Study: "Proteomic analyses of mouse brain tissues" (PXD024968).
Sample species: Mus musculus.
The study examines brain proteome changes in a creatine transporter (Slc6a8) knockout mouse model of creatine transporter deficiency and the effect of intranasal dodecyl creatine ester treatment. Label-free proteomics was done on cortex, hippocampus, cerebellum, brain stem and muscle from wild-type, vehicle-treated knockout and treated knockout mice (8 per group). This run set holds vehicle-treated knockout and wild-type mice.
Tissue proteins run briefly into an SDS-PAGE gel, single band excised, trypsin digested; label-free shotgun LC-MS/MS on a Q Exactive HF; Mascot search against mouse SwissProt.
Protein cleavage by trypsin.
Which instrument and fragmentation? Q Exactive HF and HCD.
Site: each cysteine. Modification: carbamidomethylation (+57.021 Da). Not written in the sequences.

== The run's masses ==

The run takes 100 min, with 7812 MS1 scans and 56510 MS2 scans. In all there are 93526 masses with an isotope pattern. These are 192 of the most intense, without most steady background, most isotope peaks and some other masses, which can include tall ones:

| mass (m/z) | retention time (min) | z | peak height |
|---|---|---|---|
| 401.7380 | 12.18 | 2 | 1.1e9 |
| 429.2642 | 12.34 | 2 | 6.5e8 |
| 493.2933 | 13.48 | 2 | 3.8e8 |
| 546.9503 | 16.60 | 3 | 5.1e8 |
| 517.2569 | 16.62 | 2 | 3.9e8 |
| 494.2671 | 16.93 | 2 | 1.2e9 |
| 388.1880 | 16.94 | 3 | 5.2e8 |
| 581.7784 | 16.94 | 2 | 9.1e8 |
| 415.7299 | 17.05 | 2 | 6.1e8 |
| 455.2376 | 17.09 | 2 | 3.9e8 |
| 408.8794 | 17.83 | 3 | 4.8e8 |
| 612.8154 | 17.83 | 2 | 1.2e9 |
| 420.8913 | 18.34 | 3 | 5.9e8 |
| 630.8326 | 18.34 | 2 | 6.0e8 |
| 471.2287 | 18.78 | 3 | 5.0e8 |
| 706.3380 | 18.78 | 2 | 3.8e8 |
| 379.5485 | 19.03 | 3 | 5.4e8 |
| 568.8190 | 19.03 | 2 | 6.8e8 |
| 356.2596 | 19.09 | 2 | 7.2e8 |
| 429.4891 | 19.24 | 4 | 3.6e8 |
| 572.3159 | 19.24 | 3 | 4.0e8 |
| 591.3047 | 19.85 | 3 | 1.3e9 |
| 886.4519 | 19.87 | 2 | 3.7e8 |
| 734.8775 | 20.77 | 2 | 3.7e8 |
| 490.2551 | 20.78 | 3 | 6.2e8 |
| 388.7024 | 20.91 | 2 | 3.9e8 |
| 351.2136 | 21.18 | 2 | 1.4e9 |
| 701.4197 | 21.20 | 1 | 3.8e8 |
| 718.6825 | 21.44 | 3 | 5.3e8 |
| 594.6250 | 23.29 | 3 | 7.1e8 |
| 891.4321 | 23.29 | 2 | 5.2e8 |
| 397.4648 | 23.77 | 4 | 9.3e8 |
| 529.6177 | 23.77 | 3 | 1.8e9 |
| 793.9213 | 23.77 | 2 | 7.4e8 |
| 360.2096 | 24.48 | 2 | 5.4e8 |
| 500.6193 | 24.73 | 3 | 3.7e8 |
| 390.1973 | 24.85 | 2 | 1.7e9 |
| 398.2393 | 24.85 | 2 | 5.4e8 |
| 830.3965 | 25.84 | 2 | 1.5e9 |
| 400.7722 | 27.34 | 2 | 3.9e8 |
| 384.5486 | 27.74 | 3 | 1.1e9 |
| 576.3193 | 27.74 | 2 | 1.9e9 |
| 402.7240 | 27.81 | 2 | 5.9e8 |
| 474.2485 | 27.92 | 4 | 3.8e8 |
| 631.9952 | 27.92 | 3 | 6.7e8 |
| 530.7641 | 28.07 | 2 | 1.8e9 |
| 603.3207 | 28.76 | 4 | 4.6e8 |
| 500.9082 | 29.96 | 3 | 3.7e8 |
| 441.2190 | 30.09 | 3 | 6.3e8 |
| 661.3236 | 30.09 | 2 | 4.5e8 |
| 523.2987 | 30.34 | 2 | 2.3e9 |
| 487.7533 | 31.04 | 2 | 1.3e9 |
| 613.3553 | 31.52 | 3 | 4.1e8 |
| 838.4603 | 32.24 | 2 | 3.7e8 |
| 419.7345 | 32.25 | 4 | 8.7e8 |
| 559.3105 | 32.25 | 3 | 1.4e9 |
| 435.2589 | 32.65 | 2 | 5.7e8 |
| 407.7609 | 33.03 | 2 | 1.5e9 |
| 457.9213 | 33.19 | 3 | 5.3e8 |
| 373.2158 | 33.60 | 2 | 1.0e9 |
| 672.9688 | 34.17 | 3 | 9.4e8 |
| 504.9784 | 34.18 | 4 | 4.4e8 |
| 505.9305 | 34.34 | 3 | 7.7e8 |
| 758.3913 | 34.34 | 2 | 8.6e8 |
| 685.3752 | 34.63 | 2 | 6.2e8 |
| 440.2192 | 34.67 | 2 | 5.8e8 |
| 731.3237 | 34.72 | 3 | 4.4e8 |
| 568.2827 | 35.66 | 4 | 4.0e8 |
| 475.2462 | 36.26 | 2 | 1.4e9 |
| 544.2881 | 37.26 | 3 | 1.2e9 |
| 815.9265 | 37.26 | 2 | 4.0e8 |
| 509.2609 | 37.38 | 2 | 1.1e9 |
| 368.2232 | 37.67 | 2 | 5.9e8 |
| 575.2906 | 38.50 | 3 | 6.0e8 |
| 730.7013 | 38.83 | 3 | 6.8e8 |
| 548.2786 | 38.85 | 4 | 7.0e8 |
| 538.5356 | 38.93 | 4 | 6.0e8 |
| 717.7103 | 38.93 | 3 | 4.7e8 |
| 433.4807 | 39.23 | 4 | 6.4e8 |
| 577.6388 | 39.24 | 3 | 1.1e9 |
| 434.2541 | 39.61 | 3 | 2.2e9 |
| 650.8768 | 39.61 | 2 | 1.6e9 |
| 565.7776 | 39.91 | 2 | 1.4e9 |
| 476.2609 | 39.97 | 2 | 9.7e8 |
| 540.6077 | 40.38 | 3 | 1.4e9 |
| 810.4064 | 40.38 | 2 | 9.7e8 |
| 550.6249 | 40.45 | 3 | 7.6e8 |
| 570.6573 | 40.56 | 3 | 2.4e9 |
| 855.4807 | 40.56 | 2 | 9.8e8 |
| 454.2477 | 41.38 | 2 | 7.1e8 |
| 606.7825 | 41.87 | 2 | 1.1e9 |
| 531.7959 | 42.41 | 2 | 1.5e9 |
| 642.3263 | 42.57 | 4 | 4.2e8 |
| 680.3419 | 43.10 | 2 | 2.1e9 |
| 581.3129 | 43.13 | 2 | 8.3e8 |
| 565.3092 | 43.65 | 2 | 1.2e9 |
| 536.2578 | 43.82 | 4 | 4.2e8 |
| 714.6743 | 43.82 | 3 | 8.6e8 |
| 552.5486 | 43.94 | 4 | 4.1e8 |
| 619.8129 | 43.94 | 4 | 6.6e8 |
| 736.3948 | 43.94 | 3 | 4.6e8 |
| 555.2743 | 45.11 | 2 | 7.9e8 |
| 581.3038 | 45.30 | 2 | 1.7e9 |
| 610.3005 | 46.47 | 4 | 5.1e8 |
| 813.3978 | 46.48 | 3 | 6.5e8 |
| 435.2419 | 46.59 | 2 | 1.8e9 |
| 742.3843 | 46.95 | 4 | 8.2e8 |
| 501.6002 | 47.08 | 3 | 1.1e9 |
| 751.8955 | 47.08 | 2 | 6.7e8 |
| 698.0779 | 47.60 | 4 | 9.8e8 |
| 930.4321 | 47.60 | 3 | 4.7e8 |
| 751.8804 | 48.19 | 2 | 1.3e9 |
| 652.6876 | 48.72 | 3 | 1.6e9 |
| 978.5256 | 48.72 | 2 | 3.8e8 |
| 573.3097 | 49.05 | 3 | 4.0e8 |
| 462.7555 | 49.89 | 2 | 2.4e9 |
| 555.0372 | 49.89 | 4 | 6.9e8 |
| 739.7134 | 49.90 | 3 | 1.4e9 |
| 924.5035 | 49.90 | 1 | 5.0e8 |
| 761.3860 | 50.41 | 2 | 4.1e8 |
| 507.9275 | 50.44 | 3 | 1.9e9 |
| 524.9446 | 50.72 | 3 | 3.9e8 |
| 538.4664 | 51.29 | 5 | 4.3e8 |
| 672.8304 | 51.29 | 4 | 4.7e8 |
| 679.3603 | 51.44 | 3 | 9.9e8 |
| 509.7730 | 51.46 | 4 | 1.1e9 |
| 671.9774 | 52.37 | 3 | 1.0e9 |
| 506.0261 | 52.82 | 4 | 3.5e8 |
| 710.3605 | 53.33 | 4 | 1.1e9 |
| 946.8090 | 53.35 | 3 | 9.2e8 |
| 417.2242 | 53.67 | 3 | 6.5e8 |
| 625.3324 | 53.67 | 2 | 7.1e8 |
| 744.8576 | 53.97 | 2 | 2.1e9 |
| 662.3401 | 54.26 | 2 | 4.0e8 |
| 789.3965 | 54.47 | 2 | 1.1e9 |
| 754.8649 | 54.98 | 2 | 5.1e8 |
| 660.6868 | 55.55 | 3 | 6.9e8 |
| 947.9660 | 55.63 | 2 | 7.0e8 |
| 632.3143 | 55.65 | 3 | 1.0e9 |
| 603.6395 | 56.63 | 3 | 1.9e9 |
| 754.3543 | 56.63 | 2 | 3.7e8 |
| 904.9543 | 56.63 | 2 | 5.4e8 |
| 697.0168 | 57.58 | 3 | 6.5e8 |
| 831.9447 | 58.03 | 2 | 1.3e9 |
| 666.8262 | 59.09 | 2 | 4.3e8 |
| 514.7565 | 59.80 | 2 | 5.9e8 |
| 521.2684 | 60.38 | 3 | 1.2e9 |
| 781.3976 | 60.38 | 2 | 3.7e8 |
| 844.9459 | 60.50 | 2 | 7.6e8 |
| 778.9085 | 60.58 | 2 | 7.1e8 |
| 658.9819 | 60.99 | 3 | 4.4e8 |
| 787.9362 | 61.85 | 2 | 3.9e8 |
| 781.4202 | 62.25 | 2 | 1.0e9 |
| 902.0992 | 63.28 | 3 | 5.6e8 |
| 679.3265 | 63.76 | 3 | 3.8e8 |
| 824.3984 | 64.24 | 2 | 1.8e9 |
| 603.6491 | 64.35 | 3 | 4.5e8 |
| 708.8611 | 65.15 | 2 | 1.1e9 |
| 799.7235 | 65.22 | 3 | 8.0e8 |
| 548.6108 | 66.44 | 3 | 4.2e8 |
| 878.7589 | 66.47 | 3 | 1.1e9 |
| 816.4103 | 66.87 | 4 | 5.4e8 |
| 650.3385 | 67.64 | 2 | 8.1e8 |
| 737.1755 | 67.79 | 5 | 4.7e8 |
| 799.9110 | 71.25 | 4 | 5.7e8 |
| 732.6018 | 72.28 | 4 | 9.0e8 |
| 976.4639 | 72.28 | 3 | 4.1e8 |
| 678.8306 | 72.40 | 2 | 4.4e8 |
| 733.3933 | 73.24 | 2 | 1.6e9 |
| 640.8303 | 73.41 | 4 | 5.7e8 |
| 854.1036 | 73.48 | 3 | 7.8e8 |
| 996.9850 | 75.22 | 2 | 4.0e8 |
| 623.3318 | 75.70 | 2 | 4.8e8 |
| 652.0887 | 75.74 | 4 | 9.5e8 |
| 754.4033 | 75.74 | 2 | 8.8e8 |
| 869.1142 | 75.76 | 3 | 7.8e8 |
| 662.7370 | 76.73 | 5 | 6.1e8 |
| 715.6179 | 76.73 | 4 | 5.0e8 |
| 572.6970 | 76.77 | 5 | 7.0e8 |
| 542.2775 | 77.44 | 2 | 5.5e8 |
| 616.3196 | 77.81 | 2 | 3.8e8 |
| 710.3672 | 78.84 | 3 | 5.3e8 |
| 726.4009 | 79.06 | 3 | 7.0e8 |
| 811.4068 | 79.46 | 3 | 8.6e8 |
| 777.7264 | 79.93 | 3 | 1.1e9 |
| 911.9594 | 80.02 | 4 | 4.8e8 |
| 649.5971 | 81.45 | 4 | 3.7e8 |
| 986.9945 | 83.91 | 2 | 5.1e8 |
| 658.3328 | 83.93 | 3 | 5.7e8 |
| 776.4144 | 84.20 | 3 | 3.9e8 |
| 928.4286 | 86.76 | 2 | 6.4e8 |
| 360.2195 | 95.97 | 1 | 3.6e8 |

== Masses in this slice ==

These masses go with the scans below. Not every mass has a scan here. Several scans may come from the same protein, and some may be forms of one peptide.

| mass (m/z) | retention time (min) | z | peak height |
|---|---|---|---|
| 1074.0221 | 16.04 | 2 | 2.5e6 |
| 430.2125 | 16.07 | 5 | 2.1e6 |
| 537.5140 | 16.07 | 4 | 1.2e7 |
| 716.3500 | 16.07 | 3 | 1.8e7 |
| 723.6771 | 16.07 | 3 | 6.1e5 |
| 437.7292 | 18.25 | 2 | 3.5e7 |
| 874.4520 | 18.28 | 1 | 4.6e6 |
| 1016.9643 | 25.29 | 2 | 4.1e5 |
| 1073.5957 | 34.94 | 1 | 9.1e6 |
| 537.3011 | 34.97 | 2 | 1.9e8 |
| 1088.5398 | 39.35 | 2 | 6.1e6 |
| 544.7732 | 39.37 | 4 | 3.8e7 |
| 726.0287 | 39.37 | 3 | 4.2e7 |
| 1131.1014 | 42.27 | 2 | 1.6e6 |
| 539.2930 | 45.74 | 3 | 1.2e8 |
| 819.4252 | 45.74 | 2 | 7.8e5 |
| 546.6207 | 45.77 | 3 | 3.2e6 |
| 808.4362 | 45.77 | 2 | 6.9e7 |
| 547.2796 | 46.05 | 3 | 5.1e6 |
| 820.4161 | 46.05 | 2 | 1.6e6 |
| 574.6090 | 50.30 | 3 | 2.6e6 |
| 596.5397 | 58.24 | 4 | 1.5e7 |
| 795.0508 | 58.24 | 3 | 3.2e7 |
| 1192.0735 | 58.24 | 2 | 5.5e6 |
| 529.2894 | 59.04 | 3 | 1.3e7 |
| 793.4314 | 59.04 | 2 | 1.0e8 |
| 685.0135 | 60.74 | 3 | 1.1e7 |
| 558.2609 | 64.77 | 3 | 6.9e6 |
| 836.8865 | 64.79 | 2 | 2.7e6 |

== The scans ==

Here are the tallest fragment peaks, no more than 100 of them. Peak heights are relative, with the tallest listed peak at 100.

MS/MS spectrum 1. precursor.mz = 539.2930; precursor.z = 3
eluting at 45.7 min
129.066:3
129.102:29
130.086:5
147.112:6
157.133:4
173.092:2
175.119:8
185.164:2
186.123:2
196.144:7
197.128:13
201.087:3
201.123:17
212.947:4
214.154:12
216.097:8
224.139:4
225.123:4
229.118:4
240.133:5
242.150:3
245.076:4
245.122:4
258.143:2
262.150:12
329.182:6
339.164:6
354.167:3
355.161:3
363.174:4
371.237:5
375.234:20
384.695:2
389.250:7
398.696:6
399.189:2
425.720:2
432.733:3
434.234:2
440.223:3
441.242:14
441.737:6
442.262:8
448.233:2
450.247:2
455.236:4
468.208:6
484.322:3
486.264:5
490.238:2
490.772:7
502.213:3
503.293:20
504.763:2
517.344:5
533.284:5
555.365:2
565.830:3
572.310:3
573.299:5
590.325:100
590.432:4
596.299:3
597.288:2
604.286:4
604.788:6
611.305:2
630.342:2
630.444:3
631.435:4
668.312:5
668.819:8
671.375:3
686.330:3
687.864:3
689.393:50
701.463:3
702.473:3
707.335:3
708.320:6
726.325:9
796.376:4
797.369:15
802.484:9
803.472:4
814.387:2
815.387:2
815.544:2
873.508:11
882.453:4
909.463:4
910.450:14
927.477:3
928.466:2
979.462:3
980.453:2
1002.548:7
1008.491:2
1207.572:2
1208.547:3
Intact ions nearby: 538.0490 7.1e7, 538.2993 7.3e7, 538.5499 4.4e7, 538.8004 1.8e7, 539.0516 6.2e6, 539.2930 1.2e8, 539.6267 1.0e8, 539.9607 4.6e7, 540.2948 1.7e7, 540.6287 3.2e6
Best match: QLDEKEALVSQLSR
Confidence in the match: very strong
Fragment annotation: 175.119: y1, 262.150: y2, 375.234: y3, 503.293: y4, 590.325: y5, 689.393: y6, 802.484: y7, 873.508: y8, 1002.548: y9, 565.830: y10^2, 687.864: y12^2, 242.150: b2, 814.387: b7, 927.477: b8, 245.122: y2-NH3, 486.264: y4-NH3, 572.310: y5-H2O, 573.299: y5-NH3, 671.375: y6-H2O, 224.139: b2-H2O, 225.123: b2-NH3, 339.164: b3-H2O, 468.208: b4-H2O, 596.299: b5-H2O, 597.288: b5-NH3, 726.325: b6-NH3, 363.174: b6-H2O^2, 796.376: b7-H2O, 797.369: b7-NH3, 398.696: b7-H2O^2, 399.189: b7-NH3^2, 909.463: b8-H2O, 910.450: b8-NH3, 455.236: b8-H2O^2, 214.154: a2, 329.182: a3, 533.284: prec-H2O^3, 173.092: internal EA-CO, 201.087: internal EA, 201.123: internal LS, 216.097: internal SQ, 229.118: internal LD, 240.133: internal EK-H2O, 245.076: internal DE, 258.143: internal EK, 442.262: internal KEAL, 502.213: internal DEKE

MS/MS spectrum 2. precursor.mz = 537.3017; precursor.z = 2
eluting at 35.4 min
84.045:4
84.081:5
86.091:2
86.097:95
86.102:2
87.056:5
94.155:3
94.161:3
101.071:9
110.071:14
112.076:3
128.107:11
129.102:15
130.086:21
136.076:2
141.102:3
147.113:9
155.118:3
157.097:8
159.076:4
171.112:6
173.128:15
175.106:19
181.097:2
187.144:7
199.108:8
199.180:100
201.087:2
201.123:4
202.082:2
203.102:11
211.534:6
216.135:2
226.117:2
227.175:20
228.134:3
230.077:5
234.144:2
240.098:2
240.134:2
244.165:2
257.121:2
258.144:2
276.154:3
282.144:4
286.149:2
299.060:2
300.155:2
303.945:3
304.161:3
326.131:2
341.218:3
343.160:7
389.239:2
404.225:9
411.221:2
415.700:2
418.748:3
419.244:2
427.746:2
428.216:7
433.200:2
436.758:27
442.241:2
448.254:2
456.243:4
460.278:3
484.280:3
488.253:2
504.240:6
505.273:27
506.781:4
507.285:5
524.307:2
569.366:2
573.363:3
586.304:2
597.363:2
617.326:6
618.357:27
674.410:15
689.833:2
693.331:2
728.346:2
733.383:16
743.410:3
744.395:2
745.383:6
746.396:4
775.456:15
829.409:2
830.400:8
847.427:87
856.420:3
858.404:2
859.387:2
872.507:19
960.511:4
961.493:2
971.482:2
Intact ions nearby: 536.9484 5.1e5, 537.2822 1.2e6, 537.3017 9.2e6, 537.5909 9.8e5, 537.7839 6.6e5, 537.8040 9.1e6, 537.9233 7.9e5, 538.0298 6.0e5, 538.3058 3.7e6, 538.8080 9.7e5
Best match: LINDLTTQR
Confidence in the match: very strong
Fragment annotation: 404.225: y3, 505.273: y4, 618.357: y5, 733.383: y6, 847.427: y7, 960.511: y8, 227.175: b2, 341.218: b3, 456.243: b4, 286.149: y2-NH3, 829.409: y7-H2O, 830.400: y7-NH3, 415.700: y7-NH3^2, 199.180: a2, 202.082: internal ND-CO, 228.134: internal IN, 230.077: internal ND, 343.160: internal IND, 84.045: Q-NH3 immonium, 86.097: L/I immonium, 87.056: N immonium, 101.071: Q immonium
Probable second peptide in the scan: TTPTTLALEK/2 at m/z 537.80, with 147.113: y1, 203.102: b2, 276.154: y2, 300.155: b3, 389.239: y3, 460.278: y4, 573.363: y5, 674.410: y6, 775.456: y7, 872.507: y8

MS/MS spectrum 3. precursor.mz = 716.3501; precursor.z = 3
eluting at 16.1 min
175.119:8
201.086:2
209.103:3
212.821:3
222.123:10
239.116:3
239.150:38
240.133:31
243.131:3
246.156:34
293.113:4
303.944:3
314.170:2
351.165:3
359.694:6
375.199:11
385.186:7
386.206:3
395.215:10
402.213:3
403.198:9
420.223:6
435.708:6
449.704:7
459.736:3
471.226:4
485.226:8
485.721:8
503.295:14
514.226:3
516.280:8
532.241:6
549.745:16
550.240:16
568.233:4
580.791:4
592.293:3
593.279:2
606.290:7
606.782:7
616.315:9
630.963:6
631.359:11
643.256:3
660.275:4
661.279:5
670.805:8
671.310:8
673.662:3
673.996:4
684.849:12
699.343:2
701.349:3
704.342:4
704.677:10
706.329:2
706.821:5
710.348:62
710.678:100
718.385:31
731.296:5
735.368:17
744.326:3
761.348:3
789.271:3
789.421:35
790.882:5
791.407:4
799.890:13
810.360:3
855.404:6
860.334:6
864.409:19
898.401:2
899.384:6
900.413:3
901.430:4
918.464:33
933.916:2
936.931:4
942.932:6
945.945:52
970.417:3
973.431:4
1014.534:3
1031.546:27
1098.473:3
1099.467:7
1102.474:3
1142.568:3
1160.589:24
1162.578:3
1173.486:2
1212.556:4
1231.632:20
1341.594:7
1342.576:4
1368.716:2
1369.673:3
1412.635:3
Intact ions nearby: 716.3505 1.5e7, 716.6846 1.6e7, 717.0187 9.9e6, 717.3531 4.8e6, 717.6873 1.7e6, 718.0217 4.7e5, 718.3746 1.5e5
Best match: QKYEETHAELEASQKEAR
Confidence in the match: very strong
Fragment annotation: 175.119: y1, 246.156: y2, 375.199: y3, 503.295: y4, 631.359: y5, 718.385: y6, 359.694: y6^2, 789.421: y7, 395.215: y7^2, 918.464: y8, 459.736: y8^2, 1031.546: y9, 516.280: y9^2, 1160.589: y10, 580.791: y10^2, 1231.632: y11, 616.315: y11^2, 684.849: y12^2, 735.368: y13^2, 799.890: y14^2, 864.409: y15^2, 945.945: y16^2, 630.963: y16^3, 673.662: y17^3, 420.223: b3, 701.349: y6-NH3, 386.206: y7-H2O^2, 901.430: y8-NH3, 1014.534: y9-NH3, 1142.568: y10-H2O, 790.882: y14-H2O^2, 855.404: y15-H2O^2, 936.931: y16-H2O^2, 239.150: b2-H2O, 240.133: b2-NH3, 402.213: b3-H2O, 403.198: b3-NH3, 532.241: b4-NH3, 661.279: b5-NH3, 761.348: b6-H2O, 898.401: b7-H2O, 899.384: b7-NH3, 449.704: b7-H2O^2, 970.417: b8-NH3, 485.226: b8-H2O^2, 485.721: b8-NH3^2, 1098.473: b9-H2O, 1099.467: b9-NH3, 549.745: b9-H2O^2, 550.240: b9-NH3^2, 1212.556: b10-NH3, 606.290: b10-H2O^2, 606.782: b10-NH3^2, 1341.594: b11-NH3, 670.805: b11-H2O^2, 671.310: b11-NH3^2, 1412.635: b12-NH3, 706.329: b12-H2O^2, 706.821: b12-NH3^2, 942.932: b16-NH3^2, 710.348: prec-H2O^3, 710.678: prec-NH3^3, 201.086: internal AE, 209.103: internal HA, 239.116: internal TH, 293.113: internal YE, 314.170: internal AEL, 673.996: y17^3+i

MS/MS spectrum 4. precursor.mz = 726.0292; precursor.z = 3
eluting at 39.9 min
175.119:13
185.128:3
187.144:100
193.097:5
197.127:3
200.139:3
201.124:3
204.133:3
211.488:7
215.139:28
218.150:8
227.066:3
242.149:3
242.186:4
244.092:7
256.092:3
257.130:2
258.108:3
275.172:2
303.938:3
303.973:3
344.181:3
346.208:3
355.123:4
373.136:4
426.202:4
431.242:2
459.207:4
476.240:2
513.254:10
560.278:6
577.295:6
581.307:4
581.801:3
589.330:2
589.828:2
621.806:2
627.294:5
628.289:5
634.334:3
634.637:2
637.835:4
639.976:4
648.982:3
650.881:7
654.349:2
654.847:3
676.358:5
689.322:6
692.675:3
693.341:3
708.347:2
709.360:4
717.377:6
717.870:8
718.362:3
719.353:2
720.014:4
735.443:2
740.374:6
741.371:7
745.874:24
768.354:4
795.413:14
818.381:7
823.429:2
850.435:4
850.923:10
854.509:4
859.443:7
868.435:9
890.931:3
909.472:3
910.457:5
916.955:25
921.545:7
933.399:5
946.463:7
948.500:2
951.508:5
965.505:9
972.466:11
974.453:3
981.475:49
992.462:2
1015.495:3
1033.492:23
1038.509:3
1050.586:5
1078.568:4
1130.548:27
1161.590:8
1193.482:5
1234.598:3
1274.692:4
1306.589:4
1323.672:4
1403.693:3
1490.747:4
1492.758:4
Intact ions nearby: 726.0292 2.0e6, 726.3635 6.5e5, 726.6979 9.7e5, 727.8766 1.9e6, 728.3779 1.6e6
Best match: TLEDQVSELKSKEEEQQR
Confidence in the match: very strong
Fragment annotation: 175.119: y1, 431.242: y3, 560.278: y4, 689.322: y5, 946.463: y7, 1033.492: y8, 1161.590: y9, 581.307: y9^2, 637.835: y10^2, 1403.693: y11, 1490.747: y12, 745.874: y12^2, 795.413: y13^2, 859.443: y14^2, 916.955: y15^2, 981.475: y16^2, 215.139: b2, 344.181: b3, 459.207: b4, 1015.495: b9, 850.435: y14-H2O^2, 850.923: y14-NH3^2, 972.466: y16-H2O^2, 197.127: b2-H2O, 187.144: a2, 242.186: internal LK, 244.092: internal DQ, 258.108: internal EQ, 355.123: internal EDQ-H2O, 373.136: internal EDQ

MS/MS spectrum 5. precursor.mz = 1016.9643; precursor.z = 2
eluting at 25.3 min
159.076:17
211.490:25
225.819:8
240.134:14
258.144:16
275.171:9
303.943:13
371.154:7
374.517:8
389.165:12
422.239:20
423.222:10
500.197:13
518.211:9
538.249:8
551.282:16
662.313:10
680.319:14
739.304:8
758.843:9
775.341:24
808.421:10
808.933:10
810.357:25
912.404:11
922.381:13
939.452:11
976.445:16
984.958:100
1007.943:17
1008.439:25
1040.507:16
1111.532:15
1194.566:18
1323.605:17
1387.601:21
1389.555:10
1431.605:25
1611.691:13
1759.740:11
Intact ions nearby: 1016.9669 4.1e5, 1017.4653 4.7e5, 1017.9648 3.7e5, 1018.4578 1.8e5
Best match: SAETEKEM[+15.9949]ATMKEEFQK
Confidence in the match: very strong
Fragment annotation: 275.171: y2, 422.239: y3, 551.282: y4, 680.319: y5, 808.421: y6, 939.452: y7, 1040.507: y8, 1111.532: y9, 1387.601: y11, 159.076: b2, 389.165: b4, 518.211: b5, 775.341: b7, 922.381: b8, 1611.691: b14, 258.144: y2-NH3, 662.313: y5-H2O, 371.154: b4-H2O, 500.197: b5-H2O, 984.958: prec-CH4SO^2, 1007.943: prec-H2O^2, 1008.439: prec-NH3^2

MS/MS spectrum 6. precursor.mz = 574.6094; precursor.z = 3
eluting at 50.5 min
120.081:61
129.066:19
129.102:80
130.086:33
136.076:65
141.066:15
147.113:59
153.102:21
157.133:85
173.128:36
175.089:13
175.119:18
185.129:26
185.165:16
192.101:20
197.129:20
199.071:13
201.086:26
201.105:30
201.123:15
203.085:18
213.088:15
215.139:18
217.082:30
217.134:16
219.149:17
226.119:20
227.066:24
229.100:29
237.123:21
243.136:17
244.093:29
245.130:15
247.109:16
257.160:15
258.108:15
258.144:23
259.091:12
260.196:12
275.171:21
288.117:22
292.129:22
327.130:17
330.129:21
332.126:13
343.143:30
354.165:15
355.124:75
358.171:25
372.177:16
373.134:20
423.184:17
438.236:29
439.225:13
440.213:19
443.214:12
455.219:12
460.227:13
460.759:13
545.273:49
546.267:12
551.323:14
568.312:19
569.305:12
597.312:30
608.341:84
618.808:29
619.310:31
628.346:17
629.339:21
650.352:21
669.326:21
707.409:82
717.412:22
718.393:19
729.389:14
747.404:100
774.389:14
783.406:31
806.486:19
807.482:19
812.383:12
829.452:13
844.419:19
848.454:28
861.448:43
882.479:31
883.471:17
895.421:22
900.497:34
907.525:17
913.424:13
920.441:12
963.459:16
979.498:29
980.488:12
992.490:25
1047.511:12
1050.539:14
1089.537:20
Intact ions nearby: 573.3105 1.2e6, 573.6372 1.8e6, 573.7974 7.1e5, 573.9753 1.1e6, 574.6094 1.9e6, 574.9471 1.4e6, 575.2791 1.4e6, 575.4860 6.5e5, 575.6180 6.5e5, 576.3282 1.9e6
Best match: EDQIFPMNPPKYDK
Confidence in the match: very strong
Fragment annotation: 147.113: y1, 650.352: y5, 747.404: y6, 861.448: y7, 992.490: y8, 1089.537: y9, 545.273: y9^2, 618.808: y10^2, 373.134: b3, 129.102: y1-H2O, 130.086: y1-NH3, 729.389: y6-H2O, 844.419: y7-NH3, 227.066: b2-H2O, 355.124: b3-H2O, 217.082: a2, 343.143: internal PMN, 120.081: F immonium, 136.076: Y immonium, 619.310: y10^2+i
Probable second peptide in the scan: NKDPLNETVVGLYQK/3 at m/z 573.31, with 275.171: y2, 358.171: b3, 438.236: y3, 551.323: y4, 568.312: b5, 608.341: y5, 707.409: y6, 907.525: y8

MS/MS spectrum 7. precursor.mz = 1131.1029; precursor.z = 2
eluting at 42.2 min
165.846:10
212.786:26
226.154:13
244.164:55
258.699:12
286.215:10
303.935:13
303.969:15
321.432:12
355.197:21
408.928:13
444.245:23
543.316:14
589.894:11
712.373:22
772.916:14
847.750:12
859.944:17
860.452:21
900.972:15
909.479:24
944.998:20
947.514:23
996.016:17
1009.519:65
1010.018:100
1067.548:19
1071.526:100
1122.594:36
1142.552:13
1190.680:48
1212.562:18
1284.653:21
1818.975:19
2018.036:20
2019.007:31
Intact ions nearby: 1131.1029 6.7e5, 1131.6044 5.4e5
Best match: IEAQNRPFDAK[+14.0157]TSVFVAEPK
Confidence in the match: weak
Fragment annotation: 244.164: y2, 444.245: y4, 543.316: y5, 1190.680: y11, 1010.018: y18^2, 712.373: b6, 1071.526: b9, 1142.552: b10, 1284.653: b11, 859.944: b15^2, 909.479: b16^2, 944.998: b17^2, 2018.036: b18, 1009.519: b18^2, 226.154: y2-H2O, 355.197: y3-H2O, 900.972: b16-NH3^2, 1122.594: prec-NH3^2, 860.452: b15^2+i

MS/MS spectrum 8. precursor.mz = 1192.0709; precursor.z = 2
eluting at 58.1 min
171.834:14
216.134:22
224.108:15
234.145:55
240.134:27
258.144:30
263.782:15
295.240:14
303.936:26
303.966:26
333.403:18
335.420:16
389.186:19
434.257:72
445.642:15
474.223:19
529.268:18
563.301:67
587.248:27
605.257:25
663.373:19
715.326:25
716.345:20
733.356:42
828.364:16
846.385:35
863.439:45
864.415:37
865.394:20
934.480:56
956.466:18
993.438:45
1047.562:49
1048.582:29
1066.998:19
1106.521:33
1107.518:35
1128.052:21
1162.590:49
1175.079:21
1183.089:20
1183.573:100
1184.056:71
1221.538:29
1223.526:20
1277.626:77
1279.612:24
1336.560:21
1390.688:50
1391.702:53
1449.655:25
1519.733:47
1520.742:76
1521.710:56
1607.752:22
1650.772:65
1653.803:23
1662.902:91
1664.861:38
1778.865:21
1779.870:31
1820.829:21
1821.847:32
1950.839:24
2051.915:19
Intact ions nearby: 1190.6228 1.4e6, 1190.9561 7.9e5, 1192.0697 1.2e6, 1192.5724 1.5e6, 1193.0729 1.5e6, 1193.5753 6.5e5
Best match: EKSEMKMEIDDLASNVETVSK
Confidence in the match: very strong
Fragment annotation: 234.145: y2, 434.257: y4, 563.301: y5, 863.439: y8, 934.480: y9, 1047.562: y10, 1162.590: y11, 1277.626: y12, 1390.688: y13, 1519.733: y14, 1650.772: y15, 1778.865: y16, 258.144: b2, 474.223: b4, 605.257: b5, 733.356: b6, 993.438: b8, 1106.521: b9, 1221.538: b10, 1336.560: b11, 1449.655: b12, 1607.752: b14, 1820.829: b16, 216.134: y2-H2O, 240.134: b2-H2O, 587.248: b5-H2O, 846.385: b7-H2O, 1066.998: b19-NH3^2, 1183.089: prec-H2O^2, 1183.573: prec-NH3^2, 389.186: internal EMK, 1107.518: b9+i, 1391.702: y13+i, 1520.742: y14+i, 1779.870: y16+i, 1821.847: b16+i

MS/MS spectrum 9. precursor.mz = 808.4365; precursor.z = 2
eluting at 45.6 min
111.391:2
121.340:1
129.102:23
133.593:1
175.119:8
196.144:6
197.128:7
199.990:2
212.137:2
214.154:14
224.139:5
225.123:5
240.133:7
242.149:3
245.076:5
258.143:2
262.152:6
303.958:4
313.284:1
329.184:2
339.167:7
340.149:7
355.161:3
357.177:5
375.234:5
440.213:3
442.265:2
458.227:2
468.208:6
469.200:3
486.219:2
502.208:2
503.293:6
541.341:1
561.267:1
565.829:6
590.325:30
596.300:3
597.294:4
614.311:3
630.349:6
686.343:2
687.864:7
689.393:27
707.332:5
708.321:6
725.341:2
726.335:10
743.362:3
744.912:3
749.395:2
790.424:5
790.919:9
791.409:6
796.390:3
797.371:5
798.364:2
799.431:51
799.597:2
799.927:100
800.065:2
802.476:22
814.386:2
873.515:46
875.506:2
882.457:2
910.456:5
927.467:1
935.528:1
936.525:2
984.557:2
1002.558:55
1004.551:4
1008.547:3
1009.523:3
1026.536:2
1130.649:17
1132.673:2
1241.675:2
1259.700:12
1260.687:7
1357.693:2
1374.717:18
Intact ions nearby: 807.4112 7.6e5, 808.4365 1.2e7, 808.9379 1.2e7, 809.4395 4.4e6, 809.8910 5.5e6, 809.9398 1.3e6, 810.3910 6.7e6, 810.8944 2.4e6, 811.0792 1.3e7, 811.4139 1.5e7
The same neutral mass as scan 1, at another charge and at about the same time. Shared peaks include scan 1's y4, y5, y6, y7, y8, y9, y10^2 and y12^2.
Best match: QLDEKEALVSQLSR
Confidence in the match: very strong
Fragment annotation: 175.119: y1, 262.152: y2, 375.234: y3, 503.293: y4, 590.325: y5, 689.393: y6, 802.476: y7, 873.515: y8, 1002.558: y9, 1130.649: y10, 565.829: y10^2, 1259.700: y11, 630.349: y11^2, 1374.717: y12, 687.864: y12^2, 242.149: b2, 357.177: b3, 486.219: b4, 614.311: b5, 743.362: b6, 814.386: b7, 927.467: b8, 1026.536: b9, 1241.675: y11-H2O, 1357.693: y12-NH3, 224.139: b2-H2O, 225.123: b2-NH3, 339.167: b3-H2O, 340.149: b3-NH3, 468.208: b4-H2O, 596.300: b5-H2O, 725.341: b6-H2O, 726.335: b6-NH3, 796.390: b7-H2O, 797.371: b7-NH3, 910.456: b8-NH3, 1009.523: b9-NH3, 214.154: a2, 329.184: a3, 458.227: a4, 799.431: prec-H2O^2, 799.927: prec-NH3^2, 240.133: internal EK-H2O, 245.076: internal DE, 258.143: internal EK, 442.265: internal KEAL

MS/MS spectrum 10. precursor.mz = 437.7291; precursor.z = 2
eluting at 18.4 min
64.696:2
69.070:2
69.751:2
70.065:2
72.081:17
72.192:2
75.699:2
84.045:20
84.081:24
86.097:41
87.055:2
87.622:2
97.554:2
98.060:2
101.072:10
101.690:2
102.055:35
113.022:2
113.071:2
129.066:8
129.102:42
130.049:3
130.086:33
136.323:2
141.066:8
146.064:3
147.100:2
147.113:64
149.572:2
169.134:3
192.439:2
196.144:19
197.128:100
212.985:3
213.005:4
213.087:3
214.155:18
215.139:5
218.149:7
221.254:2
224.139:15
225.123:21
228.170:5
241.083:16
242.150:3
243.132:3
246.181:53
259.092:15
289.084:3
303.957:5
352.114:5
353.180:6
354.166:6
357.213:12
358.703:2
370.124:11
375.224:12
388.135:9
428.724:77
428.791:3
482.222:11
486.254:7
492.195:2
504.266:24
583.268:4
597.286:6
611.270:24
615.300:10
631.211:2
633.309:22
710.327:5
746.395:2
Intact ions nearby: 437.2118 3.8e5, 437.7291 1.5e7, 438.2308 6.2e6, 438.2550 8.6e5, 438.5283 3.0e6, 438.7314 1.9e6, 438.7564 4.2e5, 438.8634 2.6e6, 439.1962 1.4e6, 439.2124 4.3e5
Best match: QLEEEVK
Confidence in the match: very strong
Fragment annotation: 147.113: y1, 246.181: y2, 375.224: y3, 504.266: y4, 633.309: y5, 746.395: y6, 242.150: b2, 129.102: y1-H2O, 130.086: y1-NH3, 228.170: y2-H2O, 357.213: y3-H2O, 486.254: y4-H2O, 615.300: y5-H2O, 224.139: b2-H2O, 225.123: b2-NH3, 353.180: b3-H2O, 354.166: b3-NH3, 482.222: b4-H2O, 611.270: b5-H2O, 101.072: a1, 214.155: a2, 428.724: prec-H2O^2, 215.139: internal LE-CO, 241.083: internal EE-H2O, 243.132: internal LE, 259.092: internal EE, 370.124: internal EEE-H2O, 388.135: internal EEE, 72.081: V immonium, 84.045: E-H2O immonium, 84.081: K-NH3 immonium, 86.097: L/I immonium, 102.055: E immonium

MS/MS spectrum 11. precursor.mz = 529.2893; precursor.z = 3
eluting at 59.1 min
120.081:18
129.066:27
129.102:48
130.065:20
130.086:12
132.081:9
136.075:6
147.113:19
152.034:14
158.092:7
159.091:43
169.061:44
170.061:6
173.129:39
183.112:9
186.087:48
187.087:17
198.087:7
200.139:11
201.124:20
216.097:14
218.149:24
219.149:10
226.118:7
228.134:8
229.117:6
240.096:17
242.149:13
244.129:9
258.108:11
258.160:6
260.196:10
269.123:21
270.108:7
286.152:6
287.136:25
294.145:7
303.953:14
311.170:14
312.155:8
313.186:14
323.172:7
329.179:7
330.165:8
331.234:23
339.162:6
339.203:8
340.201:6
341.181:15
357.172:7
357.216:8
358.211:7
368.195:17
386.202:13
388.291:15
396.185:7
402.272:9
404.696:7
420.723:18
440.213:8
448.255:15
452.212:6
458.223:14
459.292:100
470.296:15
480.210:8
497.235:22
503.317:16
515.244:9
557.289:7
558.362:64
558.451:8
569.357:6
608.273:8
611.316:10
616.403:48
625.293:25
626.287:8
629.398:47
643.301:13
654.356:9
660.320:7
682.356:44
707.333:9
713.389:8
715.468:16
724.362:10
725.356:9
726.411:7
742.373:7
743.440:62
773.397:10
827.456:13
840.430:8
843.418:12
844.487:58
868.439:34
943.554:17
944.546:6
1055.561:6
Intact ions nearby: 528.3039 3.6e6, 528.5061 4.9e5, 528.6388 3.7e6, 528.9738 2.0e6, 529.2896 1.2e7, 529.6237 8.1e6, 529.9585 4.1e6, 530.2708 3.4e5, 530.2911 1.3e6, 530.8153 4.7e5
Best match: GQTVEQVTNAVGALAK
Confidence in the match: very strong
Fragment annotation: 147.113: y1, 218.149: y2, 331.234: y3, 402.272: y4, 459.292: y5, 558.362: y6, 629.398: y7, 743.440: y8, 844.487: y9, 943.554: y10, 186.087: b2, 287.136: b3, 386.202: b4, 515.244: b5, 643.301: b6, 742.373: b7, 843.418: b8, 129.102: y1-H2O, 130.086: y1-NH3, 200.139: y2-H2O, 201.124: y2-NH3, 726.411: y8-NH3, 827.456: y9-NH3, 169.061: b2-NH3, 269.123: b3-H2O, 270.108: b3-NH3, 368.195: b4-H2O, 497.235: b5-H2O, 625.293: b6-H2O, 724.362: b7-H2O, 158.092: a2, 129.066: internal GA, 198.087: internal TN-H2O, 216.097: internal TN, 228.134: internal QV, 229.117: internal VE, 240.096: internal EQ-H2O, 242.149: internal GAL, 258.108: internal EQ, 311.170: internal QTV-H2O, 312.155: internal TVE-H2O, 313.186: internal GALA, 329.179: internal QTV, 330.165: internal TVE, 458.223: internal QTVE

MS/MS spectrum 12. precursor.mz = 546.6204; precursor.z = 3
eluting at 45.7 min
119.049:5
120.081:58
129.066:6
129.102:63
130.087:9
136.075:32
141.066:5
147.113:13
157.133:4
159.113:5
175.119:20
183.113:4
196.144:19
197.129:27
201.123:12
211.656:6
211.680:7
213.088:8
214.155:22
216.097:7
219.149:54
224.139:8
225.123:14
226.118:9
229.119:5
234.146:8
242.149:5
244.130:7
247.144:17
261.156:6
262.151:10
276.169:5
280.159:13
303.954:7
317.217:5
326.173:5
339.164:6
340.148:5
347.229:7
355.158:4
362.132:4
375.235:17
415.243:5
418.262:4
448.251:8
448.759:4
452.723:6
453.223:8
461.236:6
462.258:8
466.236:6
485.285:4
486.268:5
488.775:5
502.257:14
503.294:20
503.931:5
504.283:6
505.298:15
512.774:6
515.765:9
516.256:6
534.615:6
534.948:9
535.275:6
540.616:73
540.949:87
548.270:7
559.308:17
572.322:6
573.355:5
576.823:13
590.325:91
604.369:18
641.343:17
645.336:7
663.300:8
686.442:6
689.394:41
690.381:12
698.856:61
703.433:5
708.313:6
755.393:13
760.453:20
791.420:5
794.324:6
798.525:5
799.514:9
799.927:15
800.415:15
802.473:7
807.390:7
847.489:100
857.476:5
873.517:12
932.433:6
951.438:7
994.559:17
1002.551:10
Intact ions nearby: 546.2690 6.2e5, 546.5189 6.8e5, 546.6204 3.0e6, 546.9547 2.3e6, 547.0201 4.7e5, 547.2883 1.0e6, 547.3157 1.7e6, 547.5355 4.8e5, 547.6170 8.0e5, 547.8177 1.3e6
Relative to scan 9, the neutral mass is about 21.98 Da heavier. Shared peaks include scan 9's y1, y2, y3, y4, y5, y6, y7 and y8. Shifted by that mass, divided by the ion's charge: that scan's y10^2 to 576.823, y11^2 to 641.343, y12^2 to 698.856.
Best match: QLDEKEALVSQLSR, carrying a sodium ion in place of a proton (+21.982 Da) at an undetermined site
Confidence in the match: strong
Fragment annotation: 175.119: y1, 262.151: y2, 375.235: y3, 503.294: y4, 590.325: y5, 689.394: y6, 802.473: y7, 873.517: y8, 512.774: y9^2, 576.823: y10^2, 641.343: y11^2, 698.856: y12^2, 466.236: y12^3, 755.393: y13^2, 503.931: y13^3, 242.149: b2, 485.285: y4-H2O, 486.268: y4-NH3, 224.139: b2-H2O, 225.123: b2-NH3, 339.164: b3-H2O, 340.148: b3-NH3, 932.433: b8-NH3, 515.765: b9-H2O^2, 516.256: b9-NH3^2, 214.155: a2, 540.616: prec-H2O^3, 540.949: prec-NH3^3, 183.113: internal LS-H2O, 201.123: internal LS, 216.097: internal SQ, 229.119: internal LD

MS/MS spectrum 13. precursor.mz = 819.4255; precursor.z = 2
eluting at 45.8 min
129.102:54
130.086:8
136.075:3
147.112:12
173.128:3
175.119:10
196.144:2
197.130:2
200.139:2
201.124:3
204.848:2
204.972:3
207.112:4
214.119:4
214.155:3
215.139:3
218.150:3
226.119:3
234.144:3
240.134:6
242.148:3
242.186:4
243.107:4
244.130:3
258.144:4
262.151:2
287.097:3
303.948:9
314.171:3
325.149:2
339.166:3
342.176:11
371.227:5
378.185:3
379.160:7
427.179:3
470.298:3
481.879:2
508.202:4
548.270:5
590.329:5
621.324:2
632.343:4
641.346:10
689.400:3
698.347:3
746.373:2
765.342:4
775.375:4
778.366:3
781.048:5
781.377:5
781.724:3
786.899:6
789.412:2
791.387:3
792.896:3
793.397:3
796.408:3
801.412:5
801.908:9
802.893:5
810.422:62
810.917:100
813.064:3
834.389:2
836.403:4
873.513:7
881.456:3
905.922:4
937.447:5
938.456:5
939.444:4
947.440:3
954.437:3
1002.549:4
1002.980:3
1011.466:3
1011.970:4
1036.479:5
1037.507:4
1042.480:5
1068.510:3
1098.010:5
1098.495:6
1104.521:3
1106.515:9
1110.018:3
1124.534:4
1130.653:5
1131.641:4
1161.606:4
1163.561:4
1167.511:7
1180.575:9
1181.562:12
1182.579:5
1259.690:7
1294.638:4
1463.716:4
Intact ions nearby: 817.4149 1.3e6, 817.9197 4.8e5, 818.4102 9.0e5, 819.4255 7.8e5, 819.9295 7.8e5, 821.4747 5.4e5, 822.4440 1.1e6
The same neutral mass as scan 12, in a different charge state and at about the same time. A modification may sit on another residue here, which would move the fragments between the two sites. Shared peaks include scan 12's b2, y1, y2, y5, y6 and y8.
Best match: QLDEKEALVSQLSR + a sodium ion in place of a proton (+21.982 Da) (site open)
Confidence in the match: moderate
Fragment annotation: 175.119: y1, 262.151: y2, 590.329: y5, 689.400: y6, 873.513: y8, 1002.549: y9, 1130.653: y10, 1259.690: y11, 242.148: b2, 379.160: b3, 508.202: b4, 765.342: b6, 1463.716: b13, 214.155: a2, 810.422: prec-H2O^2, 810.917: prec-NH3^2, 314.171: internal EAL, 371.227: internal ALVS

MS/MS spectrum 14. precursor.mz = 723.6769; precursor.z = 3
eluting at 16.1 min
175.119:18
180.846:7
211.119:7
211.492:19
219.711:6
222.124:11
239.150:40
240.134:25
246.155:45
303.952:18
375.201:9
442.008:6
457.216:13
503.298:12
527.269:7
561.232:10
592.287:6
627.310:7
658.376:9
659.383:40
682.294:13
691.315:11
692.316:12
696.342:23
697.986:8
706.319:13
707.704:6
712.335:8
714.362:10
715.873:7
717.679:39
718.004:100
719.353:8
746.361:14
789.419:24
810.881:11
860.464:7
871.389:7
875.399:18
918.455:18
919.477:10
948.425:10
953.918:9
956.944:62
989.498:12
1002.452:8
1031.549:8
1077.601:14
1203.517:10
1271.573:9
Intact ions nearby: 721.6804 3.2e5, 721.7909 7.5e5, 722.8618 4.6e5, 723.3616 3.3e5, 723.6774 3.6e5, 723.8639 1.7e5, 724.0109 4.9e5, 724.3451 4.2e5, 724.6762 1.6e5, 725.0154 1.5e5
Compared with scan 3, the neutral mass is about 21.98 Da heavier. Recurring here: scan 3's y1, y2, y3, y4, y7, y8 and y9. Moved by the same mass, divided by the ion's charge: scan 3's y11^2 to 627.310, y13^2 to 746.361, y14^2 to 810.881, y15^2 to 875.399, y16^2 to 956.944.
Best match: QKYEETHAELEASQKEAR, carrying a sodium ion in place of a proton (+21.982 Da) at an undetermined site
Confidence in the match: strong
Fragment annotation: 175.119: y1, 246.155: y2, 375.201: y3, 503.298: y4, 789.419: y7, 918.455: y8, 1031.549: y9, 627.310: y11^2, 746.361: y13^2, 810.881: y14^2, 875.399: y15^2, 956.944: y16^2, 948.425: y16-NH3^2, 239.150: b2-H2O, 240.134: b2-NH3, 561.232: b9-NH3^2, 682.294: b11-NH3^2, 953.918: b16-NH3^2, 717.679: prec-H2O^3, 718.004: prec-NH3^3

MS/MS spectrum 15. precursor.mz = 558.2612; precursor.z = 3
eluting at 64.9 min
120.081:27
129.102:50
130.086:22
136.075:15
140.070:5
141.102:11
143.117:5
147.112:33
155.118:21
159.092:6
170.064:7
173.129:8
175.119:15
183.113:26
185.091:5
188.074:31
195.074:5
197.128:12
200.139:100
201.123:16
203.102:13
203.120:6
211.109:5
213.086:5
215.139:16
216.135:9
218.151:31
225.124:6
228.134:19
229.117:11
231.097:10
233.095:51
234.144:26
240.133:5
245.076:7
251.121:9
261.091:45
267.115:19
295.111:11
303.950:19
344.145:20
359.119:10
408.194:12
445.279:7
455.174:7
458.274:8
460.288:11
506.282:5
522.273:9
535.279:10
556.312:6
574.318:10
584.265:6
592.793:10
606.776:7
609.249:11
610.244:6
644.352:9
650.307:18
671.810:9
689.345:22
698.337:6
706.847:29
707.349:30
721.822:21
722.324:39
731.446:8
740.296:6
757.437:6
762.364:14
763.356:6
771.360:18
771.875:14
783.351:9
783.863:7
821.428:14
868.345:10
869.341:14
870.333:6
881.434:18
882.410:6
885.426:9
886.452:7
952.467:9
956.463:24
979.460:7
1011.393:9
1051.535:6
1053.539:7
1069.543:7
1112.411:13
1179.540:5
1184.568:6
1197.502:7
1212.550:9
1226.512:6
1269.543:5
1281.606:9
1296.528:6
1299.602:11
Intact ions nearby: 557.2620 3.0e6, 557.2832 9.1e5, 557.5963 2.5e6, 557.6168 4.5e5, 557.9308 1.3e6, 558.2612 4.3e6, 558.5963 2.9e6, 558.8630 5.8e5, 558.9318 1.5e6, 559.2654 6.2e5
Best match: MEIDDLASNVETVSK with a sodium ion in place of a proton (+21.982 Da) (unlocalised)
Confidence in the match: strong
Fragment annotation: 147.112: y1, 234.144: y2, 885.426: y8, 956.463: y9, 1069.543: y10, 535.279: y10^2, 1184.568: y11, 592.793: y11^2, 1299.602: y12, 650.307: y12^2, 706.847: y13^2, 771.360: y14^2, 261.091: b2, 129.102: y1-H2O, 130.086: y1-NH3, 216.135: y2-H2O, 1051.535: y10-H2O, 1281.606: y12-H2O, 698.337: y13-NH3^2, 762.364: y14-H2O^2, 233.095: a2, 344.145: internal IDD, 707.349: y13^2+i

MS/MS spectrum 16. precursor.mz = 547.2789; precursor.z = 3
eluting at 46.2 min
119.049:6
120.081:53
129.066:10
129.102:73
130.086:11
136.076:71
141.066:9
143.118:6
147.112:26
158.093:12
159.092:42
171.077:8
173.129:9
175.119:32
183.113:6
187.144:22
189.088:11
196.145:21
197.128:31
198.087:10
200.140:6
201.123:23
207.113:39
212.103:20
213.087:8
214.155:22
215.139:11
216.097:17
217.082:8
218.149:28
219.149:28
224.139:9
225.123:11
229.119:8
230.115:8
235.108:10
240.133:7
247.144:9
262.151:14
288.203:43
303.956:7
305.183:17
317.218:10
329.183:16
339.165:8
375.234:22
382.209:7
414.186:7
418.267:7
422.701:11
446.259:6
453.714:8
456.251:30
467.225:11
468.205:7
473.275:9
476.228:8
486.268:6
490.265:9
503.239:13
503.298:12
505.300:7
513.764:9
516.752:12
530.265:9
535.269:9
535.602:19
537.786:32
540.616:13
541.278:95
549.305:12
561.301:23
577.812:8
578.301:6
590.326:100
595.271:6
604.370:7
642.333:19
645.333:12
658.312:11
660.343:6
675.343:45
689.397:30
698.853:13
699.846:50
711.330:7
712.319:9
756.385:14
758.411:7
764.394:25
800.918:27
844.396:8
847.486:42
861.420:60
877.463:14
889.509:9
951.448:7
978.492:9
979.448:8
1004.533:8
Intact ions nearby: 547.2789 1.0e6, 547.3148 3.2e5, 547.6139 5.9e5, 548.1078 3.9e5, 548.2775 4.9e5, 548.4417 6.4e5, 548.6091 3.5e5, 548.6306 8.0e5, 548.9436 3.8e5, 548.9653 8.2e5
Relative to scan 9, this peptide measures about 23.96 Da heavier. Shared peaks include that scan's y1, y2, y3, y4, y5 and y6. Moved by the same mass, divided by the ion's charge: that scan's y10^2 to 577.812, y11^2 to 642.333, y12^2 to 699.846.
Best match: QLDEKEALVSQLSR with an aluminium ion in place of three protons (+23.958 Da); the site is not settled
Confidence in the match: strong
Fragment annotation: 175.119: y1, 262.151: y2, 375.234: y3, 503.298: y4, 590.326: y5, 689.397: y6, 513.764: y9^2, 577.812: y10^2, 642.333: y11^2, 699.846: y12^2, 756.385: y13^2, 951.448: b8, 476.228: b8^2, 158.093: y1-NH3, 486.268: y4-NH3, 224.139: b2-H2O, 225.123: b2-NH3, 339.165: b3-H2O, 468.205: b4-H2O, 467.225: b8-H2O^2, 516.752: b9-H2O^2, 214.155: a2, 329.183: a3, 541.278: prec-H2O^3

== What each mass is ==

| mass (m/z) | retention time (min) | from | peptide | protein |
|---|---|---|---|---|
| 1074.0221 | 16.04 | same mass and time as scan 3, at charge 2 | QKYEETHAELEASQKEAR | Myh2 |
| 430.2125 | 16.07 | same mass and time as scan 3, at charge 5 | QKYEETHAELEASQKEAR | Myh2 |
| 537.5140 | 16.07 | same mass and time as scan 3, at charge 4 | QKYEETHAELEASQKEAR | Myh2 |
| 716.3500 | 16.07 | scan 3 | QKYEETHAELEASQKEAR | Myh2 |
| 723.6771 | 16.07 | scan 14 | QKYEETHAELEASQKEAR plus a sodium ion in place of a proton (+21.982 Da), site not determined | Myh2 |
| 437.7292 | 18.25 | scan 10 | QLEEEVK | Myh2 (or a close relative) |
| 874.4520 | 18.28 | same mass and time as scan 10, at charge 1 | QLEEEVK | Myh2 (or a close relative) |
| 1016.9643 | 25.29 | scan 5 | SAETEKEM[+15.9949]ATMKEEFQK | Myh2 (or a close relative) |
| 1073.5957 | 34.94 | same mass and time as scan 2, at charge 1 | LINDLTTQR | Myh2 |
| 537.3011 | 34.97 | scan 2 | LINDLTTQR | Myh2 |
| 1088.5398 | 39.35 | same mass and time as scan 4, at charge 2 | TLEDQVSELKSKEEEQQR | Myh2 (or a close relative) |
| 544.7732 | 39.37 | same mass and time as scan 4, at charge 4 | TLEDQVSELKSKEEEQQR | Myh2 (or a close relative) |
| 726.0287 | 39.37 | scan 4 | TLEDQVSELKSKEEEQQR | Myh2 (or a close relative) |
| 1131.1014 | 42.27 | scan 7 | IEAQNRPFDAK[+14.0157]TSVFVAEPK (only a guess) | Myh2, if the peptide is right |
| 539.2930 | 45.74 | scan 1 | QLDEKEALVSQLSR | Myh2 |
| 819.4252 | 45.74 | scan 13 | QLDEKEALVSQLSR, carrying a sodium ion in place of a proton (+21.982 Da) at an undetermined site (uncertain) | Myh2, if the peptide is right |
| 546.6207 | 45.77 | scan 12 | QLDEKEALVSQLSR + a sodium ion in place of a proton (+21.982 Da) (site open) | Myh2 |
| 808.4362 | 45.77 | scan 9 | QLDEKEALVSQLSR | Myh2 |
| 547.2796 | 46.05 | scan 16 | QLDEKEALVSQLSR with an aluminium ion in place of three protons (+23.958 Da); the site is not settled | Myh2 |
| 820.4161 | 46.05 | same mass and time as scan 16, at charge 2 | QLDEKEALVSQLSR with an aluminium ion in place of three protons (+23.958 Da); the site is not settled | Myh2 |
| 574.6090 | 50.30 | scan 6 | EDQIFPMNPPKYDK | Myh2 |
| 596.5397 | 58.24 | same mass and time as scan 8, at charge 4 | EKSEMKMEIDDLASNVETVSK | Myh2 |
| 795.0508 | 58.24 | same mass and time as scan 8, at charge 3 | EKSEMKMEIDDLASNVETVSK | Myh2 |
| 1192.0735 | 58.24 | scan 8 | EKSEMKMEIDDLASNVETVSK | Myh2 |
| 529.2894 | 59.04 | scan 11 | GQTVEQVTNAVGALAK | Myh2 |
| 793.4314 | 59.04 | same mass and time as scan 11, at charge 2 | GQTVEQVTNAVGALAK | Myh2 |
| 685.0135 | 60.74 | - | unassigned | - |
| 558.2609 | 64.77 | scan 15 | MEIDDLASNVETVSK and a sodium ion in place of a proton (+21.982 Da), position not fixed by the fragments | Myh2 |
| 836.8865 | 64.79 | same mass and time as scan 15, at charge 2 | MEIDDLASNVETVSK with a sodium ion in place of a proton (+21.982 Da) (unlocalised) | Myh2 |

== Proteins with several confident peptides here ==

- Scans 1, 2, 3, 4, 5, 6, 8, 9, 10, 11, 12, 14, 15 and 16: 10 peptides of Myosin-2 (Myh2, G3UW82). These scans cover residues 74-87, 417-432, 849-865, 1227-1247, 1258-1284, 1297-1310, 1325-1331 and 1465-1482 of its 1942 residues. 3 of the peptides could also come from a close relative. Scans 7 and 13 may belong here too.